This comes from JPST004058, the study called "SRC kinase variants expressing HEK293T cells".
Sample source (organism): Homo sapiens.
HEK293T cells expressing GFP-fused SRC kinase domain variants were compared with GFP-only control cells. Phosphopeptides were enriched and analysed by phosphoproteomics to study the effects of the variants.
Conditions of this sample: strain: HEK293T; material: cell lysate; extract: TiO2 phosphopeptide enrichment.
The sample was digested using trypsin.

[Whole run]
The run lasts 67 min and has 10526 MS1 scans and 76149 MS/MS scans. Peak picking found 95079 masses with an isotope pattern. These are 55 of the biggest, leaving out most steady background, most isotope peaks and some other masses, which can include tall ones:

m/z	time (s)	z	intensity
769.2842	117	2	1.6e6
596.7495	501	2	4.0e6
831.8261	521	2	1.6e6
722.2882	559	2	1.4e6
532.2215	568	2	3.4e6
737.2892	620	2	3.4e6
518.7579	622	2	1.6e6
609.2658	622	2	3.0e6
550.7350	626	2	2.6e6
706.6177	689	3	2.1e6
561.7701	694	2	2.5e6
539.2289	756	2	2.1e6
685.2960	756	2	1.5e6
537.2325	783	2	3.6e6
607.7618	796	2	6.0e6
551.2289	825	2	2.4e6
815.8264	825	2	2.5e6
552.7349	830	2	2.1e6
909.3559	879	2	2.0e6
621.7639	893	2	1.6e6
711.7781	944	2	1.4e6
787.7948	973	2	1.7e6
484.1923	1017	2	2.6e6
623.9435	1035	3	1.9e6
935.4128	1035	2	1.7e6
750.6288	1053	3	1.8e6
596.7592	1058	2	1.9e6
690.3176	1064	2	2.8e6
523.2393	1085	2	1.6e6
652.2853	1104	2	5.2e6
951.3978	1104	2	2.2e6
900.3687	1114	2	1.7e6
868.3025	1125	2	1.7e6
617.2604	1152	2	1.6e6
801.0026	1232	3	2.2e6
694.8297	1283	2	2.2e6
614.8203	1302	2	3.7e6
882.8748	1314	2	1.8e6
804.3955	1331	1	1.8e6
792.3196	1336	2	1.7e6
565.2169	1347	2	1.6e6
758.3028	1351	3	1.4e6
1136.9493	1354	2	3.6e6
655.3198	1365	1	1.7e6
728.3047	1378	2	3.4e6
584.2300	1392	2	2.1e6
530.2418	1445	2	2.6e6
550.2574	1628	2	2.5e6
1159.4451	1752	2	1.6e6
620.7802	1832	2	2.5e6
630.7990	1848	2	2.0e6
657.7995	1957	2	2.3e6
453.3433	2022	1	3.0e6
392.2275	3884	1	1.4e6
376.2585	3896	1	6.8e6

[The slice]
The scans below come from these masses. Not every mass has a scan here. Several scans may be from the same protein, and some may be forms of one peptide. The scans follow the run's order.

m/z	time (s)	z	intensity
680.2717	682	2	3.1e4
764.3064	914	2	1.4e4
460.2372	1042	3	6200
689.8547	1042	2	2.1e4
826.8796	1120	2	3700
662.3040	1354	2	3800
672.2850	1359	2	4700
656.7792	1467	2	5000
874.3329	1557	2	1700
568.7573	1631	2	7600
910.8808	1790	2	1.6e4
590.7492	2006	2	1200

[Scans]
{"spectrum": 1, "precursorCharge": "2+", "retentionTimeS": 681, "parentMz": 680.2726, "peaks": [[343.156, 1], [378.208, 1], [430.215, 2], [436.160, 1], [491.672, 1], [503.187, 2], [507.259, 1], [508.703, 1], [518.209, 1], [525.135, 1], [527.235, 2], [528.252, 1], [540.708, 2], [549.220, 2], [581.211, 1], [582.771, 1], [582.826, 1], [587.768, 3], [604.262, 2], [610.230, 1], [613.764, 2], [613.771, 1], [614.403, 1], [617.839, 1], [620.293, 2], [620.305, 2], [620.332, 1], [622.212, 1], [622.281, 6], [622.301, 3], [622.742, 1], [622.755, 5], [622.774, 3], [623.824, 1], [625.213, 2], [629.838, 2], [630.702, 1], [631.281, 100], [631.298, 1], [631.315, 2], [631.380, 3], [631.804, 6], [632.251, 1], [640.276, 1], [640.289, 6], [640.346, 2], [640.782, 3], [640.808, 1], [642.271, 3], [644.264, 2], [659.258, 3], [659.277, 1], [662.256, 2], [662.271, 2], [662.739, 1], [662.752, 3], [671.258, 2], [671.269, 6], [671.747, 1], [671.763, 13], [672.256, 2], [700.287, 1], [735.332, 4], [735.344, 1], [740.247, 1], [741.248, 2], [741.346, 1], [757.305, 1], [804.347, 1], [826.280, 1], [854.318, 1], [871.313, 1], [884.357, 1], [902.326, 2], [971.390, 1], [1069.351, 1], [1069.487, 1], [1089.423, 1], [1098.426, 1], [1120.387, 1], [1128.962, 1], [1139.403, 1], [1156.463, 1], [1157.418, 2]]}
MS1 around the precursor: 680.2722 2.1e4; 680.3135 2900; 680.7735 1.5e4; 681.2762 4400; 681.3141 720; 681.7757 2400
Putative peptide: DRWS[+79.9663]DNQSSGK, probability 99%
Protein: Ribonuclease 3 (DROSHA, Q9NRR4)
Fragment matches: {"y6": 620.31, "y7": 735.33, "y8": 902.33, "y10(2+)": 622.76, "b4": 625.21, "b5": 740.25, "b7(2+)": 491.67, "y8-H3PO4": 804.35, "b4-H3PO4": 527.24, "b5-H3PO4": 642.27, "b7-H3PO4": 884.36, "b8-H3PO4": 971.39, "a3": 430.22, "precursor-H3PO4(2+)": 631.28, "precursor-H2O(2+)": 671.27, "precursor-NH3(2+)": 671.76, "int S[+79.9663]DNQ": 525.14}

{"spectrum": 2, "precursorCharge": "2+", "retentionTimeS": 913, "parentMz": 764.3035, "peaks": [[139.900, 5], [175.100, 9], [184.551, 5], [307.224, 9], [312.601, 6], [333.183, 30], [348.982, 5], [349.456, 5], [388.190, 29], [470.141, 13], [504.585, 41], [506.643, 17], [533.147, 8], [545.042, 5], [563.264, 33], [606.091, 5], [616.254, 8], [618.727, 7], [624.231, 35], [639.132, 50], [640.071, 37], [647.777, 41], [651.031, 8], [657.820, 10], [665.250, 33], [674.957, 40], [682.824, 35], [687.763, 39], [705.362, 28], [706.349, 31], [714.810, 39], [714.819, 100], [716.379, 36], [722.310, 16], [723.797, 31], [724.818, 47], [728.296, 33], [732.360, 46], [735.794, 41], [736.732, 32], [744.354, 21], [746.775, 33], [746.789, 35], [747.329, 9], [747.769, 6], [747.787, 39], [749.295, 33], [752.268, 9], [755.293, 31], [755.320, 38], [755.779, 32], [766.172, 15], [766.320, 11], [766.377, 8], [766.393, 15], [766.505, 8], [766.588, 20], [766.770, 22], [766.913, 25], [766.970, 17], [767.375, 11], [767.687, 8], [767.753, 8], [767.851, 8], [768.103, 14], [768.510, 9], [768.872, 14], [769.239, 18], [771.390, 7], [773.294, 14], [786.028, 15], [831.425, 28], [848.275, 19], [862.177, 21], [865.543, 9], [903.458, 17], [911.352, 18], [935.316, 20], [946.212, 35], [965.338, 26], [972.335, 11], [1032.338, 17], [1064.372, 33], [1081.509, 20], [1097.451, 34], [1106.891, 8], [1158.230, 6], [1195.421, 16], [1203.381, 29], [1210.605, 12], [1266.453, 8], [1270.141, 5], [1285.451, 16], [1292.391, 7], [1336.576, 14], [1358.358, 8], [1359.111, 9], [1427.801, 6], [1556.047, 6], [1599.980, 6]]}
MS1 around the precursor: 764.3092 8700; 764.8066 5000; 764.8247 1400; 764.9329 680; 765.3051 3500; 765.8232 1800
Putative peptide: YQRDY[+79.9663]EEMASR, probability 90%
Protein: Protein PML (PML, P29590)
Fragment matches: {"y3": 333.18, "y6": 722.31, "y7": 965.34, "y9(2+)": 618.73, "b4": 563.26, "b6": 935.32, "b7": 1064.37, "b8": 1195.42, "b9": 1266.45, "precursor-H2O(2+)": 755.29, "precursor-NH3(2+)": 755.78}

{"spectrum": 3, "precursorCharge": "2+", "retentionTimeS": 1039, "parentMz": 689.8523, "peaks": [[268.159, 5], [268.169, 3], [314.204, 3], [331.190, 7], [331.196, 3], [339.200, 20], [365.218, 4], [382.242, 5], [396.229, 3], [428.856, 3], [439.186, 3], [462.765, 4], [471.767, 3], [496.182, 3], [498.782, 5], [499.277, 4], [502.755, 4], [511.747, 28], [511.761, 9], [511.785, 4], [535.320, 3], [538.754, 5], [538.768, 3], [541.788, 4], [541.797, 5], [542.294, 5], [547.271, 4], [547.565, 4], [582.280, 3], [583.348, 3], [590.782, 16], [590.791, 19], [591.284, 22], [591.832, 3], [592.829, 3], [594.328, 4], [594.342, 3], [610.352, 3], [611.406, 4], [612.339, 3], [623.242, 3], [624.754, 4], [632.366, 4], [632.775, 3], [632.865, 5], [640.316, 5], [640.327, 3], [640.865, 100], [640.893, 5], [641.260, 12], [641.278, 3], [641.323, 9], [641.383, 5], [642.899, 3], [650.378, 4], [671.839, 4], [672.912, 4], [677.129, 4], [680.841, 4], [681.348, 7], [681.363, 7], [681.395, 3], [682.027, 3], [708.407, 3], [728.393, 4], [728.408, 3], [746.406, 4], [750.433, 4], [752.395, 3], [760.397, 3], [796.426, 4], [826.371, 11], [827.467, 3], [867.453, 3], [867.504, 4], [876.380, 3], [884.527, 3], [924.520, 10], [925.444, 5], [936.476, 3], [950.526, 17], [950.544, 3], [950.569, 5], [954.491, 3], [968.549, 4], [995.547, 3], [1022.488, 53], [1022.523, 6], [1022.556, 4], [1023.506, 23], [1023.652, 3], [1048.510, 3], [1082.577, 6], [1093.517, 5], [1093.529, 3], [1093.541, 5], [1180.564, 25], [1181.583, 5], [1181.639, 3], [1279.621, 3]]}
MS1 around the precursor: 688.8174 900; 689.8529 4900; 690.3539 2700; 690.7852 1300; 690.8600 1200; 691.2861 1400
Putative peptide: VVSAPVGKET[+79.9663]PSK, probability 90% / VVSAPVGKETPS[+79.9663]K, probability 10%
Positional isomers that this scan does not fully resolve.
Protein: Origin recognition complex subunit 2 (ORC2, Q13416)
Fragment matches (top candidate): {"y3": 331.20, "y5": 641.26, "y7": 826.37, "y8": 925.44, "y9": 1022.49, "y9(2+)": 511.75, "y10": 1093.53, "y10(2+)": 547.27, "y11": 1180.56, "y11(2+)": 590.78, "y12": 1279.62, "y12(2+)": 640.32, "b7": 610.35, "b9": 867.50, "b10": 1048.51, "y5-H2O": 623.24, "y7-H3PO4": 728.39, "y8-H3PO4": 827.47, "y9-H3PO4": 924.52, "y9-H3PO4(2+)": 462.77, "y10-H3PO4": 995.55, "y10-NH3(2+)": 538.75, "y11-H3PO4": 1082.58, "y11-H3PO4(2+)": 541.80, "y11-NH3(2+)": 582.28, "y12-H3PO4": 1181.64, "b3-H2O": 268.17, "b4-H2O": 339.20, "b6-H2O": 535.32, "b10-H3PO4": 950.53, "precursor-H3PO4(2+)": 640.87, "precursor-H2O(2+)": 680.84, "precursor-NH3(2+)": 681.35, "int PVGK": 382.24, "int GKET[+79.9663]": 496.18, "y11-H3PO4(2+)+i": 542.29, "y11(2+)+i": 591.28}

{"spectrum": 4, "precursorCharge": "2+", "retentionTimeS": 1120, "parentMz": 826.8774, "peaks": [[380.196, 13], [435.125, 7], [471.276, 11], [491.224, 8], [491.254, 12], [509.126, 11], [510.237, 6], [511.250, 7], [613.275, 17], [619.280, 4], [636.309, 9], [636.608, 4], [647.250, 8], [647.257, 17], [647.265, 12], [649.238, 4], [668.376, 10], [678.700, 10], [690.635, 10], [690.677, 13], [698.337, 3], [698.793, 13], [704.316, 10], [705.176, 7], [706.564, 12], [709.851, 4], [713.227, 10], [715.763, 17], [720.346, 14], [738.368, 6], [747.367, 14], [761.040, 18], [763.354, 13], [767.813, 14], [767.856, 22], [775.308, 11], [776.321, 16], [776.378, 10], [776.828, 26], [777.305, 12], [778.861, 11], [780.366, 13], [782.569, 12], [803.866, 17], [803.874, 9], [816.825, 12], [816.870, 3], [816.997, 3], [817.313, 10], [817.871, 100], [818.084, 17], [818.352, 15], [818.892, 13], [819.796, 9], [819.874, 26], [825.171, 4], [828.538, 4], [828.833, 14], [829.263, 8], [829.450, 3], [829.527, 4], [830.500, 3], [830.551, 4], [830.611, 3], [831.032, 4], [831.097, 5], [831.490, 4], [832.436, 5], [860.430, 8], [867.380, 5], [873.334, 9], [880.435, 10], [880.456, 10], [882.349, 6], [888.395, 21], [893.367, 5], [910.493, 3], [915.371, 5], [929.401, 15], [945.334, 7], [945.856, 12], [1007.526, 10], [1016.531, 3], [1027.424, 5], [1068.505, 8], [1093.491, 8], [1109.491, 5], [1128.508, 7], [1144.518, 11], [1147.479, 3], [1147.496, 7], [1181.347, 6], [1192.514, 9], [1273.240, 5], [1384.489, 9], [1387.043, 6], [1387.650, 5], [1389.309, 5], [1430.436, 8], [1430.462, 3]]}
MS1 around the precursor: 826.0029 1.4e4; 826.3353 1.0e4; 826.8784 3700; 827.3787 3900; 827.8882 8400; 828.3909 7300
Putative peptide: EHIEQQIQTY[+79.9663]QR, probability 90%
Protein: Exocyst complex component 7 (EXOC7, Q9UPT5)
Fragment matches: {"y4": 647.26, "y5": 775.31, "y6": 888.40, "y8": 1144.52, "b3": 380.20, "b4-H2O": 491.22, "b5-H2O": 619.28, "b7-H2O": 860.43, "precursor-H2O(2+)": 817.87, "precursor-NH3(2+)": 818.35}

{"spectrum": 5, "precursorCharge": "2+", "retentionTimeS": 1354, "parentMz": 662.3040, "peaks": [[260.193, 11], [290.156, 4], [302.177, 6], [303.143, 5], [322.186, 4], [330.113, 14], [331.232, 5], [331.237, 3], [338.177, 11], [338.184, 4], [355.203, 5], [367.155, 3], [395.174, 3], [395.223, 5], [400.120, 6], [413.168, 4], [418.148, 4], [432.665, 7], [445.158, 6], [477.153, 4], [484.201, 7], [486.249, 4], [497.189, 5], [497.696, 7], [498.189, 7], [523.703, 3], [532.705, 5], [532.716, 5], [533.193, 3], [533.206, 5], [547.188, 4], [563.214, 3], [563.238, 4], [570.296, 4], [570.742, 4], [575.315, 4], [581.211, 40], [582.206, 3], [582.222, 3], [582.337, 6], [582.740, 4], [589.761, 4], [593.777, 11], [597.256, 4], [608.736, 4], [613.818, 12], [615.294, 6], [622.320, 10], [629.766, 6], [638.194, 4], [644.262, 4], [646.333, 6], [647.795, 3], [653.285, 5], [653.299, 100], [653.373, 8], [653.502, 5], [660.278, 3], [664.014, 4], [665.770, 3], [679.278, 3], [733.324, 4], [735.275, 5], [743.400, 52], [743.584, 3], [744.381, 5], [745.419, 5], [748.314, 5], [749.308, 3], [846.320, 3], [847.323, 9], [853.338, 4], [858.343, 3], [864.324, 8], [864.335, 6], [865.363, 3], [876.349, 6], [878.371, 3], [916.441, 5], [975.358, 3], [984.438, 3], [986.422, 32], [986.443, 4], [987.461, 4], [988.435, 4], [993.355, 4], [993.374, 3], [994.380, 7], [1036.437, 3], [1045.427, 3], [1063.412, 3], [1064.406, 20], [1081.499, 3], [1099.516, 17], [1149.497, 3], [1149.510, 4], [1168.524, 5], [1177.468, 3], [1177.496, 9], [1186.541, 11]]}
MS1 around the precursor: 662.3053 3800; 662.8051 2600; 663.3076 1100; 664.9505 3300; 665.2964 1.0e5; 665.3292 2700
Putative peptide: HSIY[+79.9663]PGEEAIK, probability 99%
Protein: Ribonuclease 3 (DROSHA, Q9NRR4)
Fragment matches: {"y2": 260.19, "y3": 331.23, "y6": 646.33, "y7": 743.40, "y8": 986.42, "y9": 1099.52, "y10": 1186.54, "y10(2+)": 593.78, "b3": 338.18, "b4": 581.21, "b6": 735.28, "b7": 864.32, "b7(2+)": 432.67, "b8": 993.37, "b8(2+)": 497.19, "b9": 1064.41, "b9(2+)": 532.71, "b10": 1177.50, "y9-H2O": 1081.50, "y10-H2O": 1168.52, "b7-H2O": 846.32, "b8-H2O": 975.36, "b9-H2O(2+)": 523.70, "a10": 1149.50, "precursor-H2O(2+)": 653.30, "int PGEE": 413.17, "int PGEEA": 484.20, "b8(2+)+i": 497.70, "b9(2+)+i": 533.21}

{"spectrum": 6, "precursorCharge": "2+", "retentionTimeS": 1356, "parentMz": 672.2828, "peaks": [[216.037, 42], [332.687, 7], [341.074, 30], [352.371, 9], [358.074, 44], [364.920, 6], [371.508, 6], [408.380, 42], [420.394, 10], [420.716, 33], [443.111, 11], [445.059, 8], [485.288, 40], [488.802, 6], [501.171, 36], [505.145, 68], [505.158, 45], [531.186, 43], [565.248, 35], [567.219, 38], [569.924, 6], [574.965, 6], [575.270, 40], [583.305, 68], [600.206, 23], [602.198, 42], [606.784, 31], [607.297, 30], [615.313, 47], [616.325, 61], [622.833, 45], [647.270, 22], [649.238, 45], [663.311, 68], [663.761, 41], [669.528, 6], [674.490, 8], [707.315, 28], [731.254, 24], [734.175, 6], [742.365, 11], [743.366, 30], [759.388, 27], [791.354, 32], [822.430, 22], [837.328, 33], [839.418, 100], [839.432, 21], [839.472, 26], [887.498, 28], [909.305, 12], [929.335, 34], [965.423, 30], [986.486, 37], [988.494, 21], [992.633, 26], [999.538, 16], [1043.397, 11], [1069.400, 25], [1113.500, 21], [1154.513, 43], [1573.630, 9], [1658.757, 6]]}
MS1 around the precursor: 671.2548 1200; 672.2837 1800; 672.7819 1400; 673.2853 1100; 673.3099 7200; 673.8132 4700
Putative peptide: Y[+79.9663]NFPQMAHQK, probability 90%
Protein: Ribonuclease 3 (DROSHA, Q9NRR4)
Fragment matches: {"y6": 742.37, "y7": 839.42, "y8": 986.49, "b2": 358.07, "b3": 505.15, "b4": 602.20, "b8": 1069.40, "precursor-NH3(2+)": 663.76}

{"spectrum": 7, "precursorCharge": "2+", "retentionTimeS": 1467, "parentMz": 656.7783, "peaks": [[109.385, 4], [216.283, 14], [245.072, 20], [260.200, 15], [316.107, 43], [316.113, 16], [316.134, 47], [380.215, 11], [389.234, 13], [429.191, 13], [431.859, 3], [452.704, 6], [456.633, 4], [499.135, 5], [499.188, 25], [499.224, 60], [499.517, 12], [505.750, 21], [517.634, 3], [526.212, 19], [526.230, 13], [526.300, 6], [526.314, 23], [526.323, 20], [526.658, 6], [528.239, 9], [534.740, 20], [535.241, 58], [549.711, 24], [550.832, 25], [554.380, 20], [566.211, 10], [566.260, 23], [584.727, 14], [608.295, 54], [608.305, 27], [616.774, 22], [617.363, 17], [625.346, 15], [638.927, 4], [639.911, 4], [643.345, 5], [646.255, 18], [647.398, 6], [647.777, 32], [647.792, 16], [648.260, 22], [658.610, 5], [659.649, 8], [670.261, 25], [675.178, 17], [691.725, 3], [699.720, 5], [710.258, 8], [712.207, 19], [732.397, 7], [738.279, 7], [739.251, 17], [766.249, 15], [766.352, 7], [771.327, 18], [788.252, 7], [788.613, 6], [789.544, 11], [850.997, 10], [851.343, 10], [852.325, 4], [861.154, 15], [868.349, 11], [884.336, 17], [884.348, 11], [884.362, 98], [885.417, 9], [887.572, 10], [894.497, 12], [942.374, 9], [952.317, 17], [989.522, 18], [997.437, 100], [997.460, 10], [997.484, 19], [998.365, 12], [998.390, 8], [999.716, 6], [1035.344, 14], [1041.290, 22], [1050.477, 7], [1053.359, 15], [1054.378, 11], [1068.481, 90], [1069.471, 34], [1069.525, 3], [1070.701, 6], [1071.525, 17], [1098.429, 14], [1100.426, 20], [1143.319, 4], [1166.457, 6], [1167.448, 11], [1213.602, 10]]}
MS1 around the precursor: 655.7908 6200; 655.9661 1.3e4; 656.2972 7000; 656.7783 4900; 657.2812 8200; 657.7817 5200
Putative peptide: DEAIDY[+79.9663]HELK, probability 99%
Protein: Centrin-3 (CETN3, O15182)
Fragment matches: {"y2": 260.20, "y3": 389.23, "y4": 526.30, "y6": 884.36, "y7": 997.44, "y7(2+)": 499.22, "y8": 1068.48, "y8(2+)": 534.74, "b3": 316.11, "b4": 429.19, "b8": 1053.36, "b9": 1166.46, "y8-H2O": 1050.48, "y8-NH3(2+)": 526.23, "b5-H2O": 526.21, "b8-H2O": 1035.34, "precursor-H2O(2+)": 647.78, "precursor-NH3(2+)": 648.26}

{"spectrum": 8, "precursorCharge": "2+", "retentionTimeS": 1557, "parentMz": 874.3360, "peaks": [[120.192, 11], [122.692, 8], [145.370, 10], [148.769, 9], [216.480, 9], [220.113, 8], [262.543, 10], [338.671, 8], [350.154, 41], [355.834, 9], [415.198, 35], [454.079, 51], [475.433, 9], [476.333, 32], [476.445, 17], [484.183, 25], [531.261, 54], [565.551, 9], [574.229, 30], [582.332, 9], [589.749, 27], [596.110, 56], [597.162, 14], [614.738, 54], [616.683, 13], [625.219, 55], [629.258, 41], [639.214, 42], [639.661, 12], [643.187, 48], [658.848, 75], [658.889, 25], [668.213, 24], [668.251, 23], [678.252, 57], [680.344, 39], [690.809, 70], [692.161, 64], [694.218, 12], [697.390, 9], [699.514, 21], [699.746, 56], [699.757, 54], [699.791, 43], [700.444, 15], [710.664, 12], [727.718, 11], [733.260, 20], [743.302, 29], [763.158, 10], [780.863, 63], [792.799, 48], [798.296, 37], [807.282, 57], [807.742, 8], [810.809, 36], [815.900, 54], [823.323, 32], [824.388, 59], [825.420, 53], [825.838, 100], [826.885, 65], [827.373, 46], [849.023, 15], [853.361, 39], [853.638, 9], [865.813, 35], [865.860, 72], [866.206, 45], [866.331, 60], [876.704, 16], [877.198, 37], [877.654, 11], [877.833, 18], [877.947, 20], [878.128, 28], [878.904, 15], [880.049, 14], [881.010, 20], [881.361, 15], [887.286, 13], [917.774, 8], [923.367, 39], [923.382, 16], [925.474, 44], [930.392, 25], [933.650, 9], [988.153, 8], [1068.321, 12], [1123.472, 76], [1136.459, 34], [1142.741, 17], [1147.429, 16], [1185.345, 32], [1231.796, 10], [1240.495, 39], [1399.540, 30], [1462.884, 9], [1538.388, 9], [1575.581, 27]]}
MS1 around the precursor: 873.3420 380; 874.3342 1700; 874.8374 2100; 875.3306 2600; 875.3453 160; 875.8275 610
Putative peptide: YWC[+57.0215]DAEY[+79.9663]DAYRR, probability 55% / YWC[+57.0215]DAEYDAY[+79.9663]RR, probability 35%
Positional isomers that this scan does not fully resolve.
Protein: Protein transport protein Sec16A (SEC16A, O15027)
Fragment matches (top candidate): {"y5": 680.34, "y6": 923.38, "y8": 1123.47, "y10(2+)": 699.76, "y11(2+)": 792.80, "b2": 350.15, "b4": 625.22, "b7": 1068.32, "b6-H2O": 807.28, "precursor-NH3(2+)": 865.81}

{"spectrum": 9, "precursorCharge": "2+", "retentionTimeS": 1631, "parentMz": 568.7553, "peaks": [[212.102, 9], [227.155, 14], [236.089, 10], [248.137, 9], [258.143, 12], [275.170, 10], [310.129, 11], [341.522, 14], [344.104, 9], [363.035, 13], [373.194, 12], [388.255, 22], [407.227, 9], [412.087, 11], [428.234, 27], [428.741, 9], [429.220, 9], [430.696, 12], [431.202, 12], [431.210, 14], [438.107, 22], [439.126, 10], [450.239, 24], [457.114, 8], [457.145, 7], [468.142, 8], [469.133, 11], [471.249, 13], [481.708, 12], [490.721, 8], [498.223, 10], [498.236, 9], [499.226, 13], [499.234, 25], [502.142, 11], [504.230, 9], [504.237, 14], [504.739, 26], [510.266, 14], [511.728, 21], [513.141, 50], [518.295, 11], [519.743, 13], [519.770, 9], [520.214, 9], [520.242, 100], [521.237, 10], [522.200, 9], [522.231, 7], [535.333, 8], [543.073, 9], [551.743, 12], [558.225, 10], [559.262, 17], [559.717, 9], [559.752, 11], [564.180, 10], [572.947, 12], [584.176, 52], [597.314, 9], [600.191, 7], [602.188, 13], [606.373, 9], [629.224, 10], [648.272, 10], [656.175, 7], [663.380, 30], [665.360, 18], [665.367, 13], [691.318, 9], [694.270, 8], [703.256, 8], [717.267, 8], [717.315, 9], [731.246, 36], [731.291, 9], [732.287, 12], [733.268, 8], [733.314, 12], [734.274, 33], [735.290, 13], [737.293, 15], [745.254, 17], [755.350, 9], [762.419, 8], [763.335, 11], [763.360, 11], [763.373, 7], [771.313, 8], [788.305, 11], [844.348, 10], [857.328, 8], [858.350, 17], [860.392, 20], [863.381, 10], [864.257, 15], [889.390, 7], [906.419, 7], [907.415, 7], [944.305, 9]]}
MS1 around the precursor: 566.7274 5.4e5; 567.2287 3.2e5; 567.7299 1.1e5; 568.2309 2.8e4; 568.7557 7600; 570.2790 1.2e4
Putative peptide: ETY[+79.9663]GAFLQK, probability 99%
Protein: Exocyst complex component 7 (EXOC7, Q9UPT5)
Fragment matches: {"y2": 275.17, "y3": 388.26, "y4": 535.33, "y5": 606.37, "y6": 663.38, "y7": 906.42, "y8(2+)": 504.23, "b5": 602.19, "y2-NH3": 258.14, "y4-NH3": 518.30, "y7-NH3": 889.39, "b4-H2O": 513.14, "b5-H2O": 584.18, "b6-H2O": 731.25, "precursor-H3PO4(2+)": 519.77, "precursor-H2O(2+)": 559.75, "y7+i": 907.42}

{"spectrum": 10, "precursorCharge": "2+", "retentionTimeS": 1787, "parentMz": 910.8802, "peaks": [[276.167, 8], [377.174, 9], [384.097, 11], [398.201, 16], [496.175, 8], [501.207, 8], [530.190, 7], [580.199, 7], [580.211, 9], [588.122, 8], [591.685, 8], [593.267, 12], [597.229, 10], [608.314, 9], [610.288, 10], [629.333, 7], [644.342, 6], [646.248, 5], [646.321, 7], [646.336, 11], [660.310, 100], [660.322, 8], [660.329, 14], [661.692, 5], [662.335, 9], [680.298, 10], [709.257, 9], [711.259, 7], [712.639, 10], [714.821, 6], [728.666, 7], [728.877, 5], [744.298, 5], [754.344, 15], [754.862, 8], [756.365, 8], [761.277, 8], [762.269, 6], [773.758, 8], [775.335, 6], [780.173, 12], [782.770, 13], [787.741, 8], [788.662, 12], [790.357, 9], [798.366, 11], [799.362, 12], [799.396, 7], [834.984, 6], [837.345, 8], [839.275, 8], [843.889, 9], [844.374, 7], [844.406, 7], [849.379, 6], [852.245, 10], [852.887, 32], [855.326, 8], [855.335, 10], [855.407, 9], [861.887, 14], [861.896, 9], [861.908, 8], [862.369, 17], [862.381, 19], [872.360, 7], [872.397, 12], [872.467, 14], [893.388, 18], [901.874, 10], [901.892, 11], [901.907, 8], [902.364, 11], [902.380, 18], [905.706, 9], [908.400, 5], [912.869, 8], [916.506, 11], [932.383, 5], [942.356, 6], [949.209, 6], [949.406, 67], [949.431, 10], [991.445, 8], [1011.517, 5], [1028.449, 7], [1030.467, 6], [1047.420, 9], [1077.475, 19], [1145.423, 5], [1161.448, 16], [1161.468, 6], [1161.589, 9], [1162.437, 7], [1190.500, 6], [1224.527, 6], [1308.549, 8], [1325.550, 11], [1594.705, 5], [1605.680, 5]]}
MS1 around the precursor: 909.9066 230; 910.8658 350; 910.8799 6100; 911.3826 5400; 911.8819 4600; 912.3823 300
Putative peptide: QSS[+79.9663]LTFQSSDPEQMR, probability 50% / QS[+79.9663]SLTFQSSDPEQMR, probability 35% / QSSLT[+79.9663]FQSSDPEQMR, probability 10%
Positional isomers that this scan does not fully resolve.
Protein: Cordon-bleu protein-like 1 (COBLL1, Q53SF7)
Fragment matches (top candidate): {"y5": 660.31, "y6": 775.34, "y7": 862.37, "y8": 949.41, "y9": 1077.48, "y10": 1224.53, "y13": 1605.68, "b4": 496.18, "b5": 597.23, "b6": 744.30, "b7": 872.36, "b10": 1161.45, "y7-H2O": 844.37, "y8-NH3": 932.38, "y11-NH3": 1308.55, "y13-H3PO4(2+)": 754.34, "y14-H3PO4": 1594.71, "b4-H3PO4": 398.20, "b5-NH3": 580.20, "b6-H3PO4": 646.32, "b7-NH3": 855.33, "b8-NH3": 942.36, "precursor-H3PO4(2+)": 861.89, "precursor-H2O(2+)": 901.87, "precursor-NH3(2+)": 902.36}

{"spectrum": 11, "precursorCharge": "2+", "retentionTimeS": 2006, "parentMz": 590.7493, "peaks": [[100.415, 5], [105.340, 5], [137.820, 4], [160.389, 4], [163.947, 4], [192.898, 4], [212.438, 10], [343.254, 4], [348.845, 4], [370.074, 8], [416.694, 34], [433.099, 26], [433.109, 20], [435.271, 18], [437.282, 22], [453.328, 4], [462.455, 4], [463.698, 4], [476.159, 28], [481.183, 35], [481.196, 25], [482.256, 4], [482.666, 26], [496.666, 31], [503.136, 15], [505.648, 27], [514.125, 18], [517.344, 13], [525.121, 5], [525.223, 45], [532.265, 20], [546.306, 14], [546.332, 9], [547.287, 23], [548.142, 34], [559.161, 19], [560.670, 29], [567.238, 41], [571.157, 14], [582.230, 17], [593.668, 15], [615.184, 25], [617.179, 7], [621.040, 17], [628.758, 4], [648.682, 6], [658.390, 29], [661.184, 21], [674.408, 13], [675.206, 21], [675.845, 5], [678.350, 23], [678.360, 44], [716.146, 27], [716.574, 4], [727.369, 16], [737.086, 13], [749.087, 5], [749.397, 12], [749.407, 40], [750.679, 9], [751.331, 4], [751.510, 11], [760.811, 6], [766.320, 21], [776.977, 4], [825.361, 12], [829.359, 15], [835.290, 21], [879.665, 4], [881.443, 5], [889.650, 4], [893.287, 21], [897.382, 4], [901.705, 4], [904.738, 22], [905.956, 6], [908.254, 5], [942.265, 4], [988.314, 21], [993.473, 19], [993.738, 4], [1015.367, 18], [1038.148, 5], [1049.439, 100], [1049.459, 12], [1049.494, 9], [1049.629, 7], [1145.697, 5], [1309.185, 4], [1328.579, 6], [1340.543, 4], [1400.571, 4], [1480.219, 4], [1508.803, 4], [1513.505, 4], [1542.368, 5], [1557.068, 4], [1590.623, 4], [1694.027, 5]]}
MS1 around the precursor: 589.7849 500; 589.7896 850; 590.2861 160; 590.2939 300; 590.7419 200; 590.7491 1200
Putative peptide: MGY[+79.9663]ANEFLR, probability 99%
Protein: Polyhomeotic-like protein 3 (PHC3, Q8NDX5)
Fragment matches: {"y3": 435.27, "y5": 678.36, "y6": 749.40, "y8": 1049.44, "y8(2+)": 525.22, "b4": 503.14, "b5": 617.18, "b7": 893.29, "y4-H2O": 546.31, "y4-NH3": 547.29, "precursor-NH3(2+)": 582.23}

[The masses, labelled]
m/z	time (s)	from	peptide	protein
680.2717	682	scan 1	DRWS[+79.9663]DNQSSGK	DROSHA
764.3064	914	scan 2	YQRDY[+79.9663]EEMASR	PML
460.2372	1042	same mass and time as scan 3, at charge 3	VVSAPVGKET[+79.9663]PSK (site uncertain)	ORC2
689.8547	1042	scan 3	VVSAPVGKET[+79.9663]PSK (site uncertain)	ORC2
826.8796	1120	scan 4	EHIEQQIQTY[+79.9663]QR	EXOC7
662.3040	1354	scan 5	HSIY[+79.9663]PGEEAIK	DROSHA
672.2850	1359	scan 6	Y[+79.9663]NFPQMAHQK	DROSHA
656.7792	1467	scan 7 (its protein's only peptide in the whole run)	DEAIDY[+79.9663]HELK	CETN3 (rests on one peptide)
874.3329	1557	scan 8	YWC[+57.0215]DAEY[+79.9663]DAYRR (site uncertain)	SEC16A
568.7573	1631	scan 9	ETY[+79.9663]GAFLQK	EXOC7
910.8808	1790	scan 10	QSS[+79.9663]LTFQSSDPEQMR (site uncertain)	COBLL1
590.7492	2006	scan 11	MGY[+79.9663]ANEFLR	PHC3

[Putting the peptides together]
- Scans 1, 5 and 6: 3 peptides of Ribonuclease 3 (DROSHA, Q9NRR4). These scans cover residues 370-380, 549-559 and 1332-1341 of its 1374 residues.
- Scans 4 and 9: 2 peptides of Exocyst complex component 7 (EXOC7, Q9UPT5). These scans cover residues 610-621 and 694-702 of its 735 residues.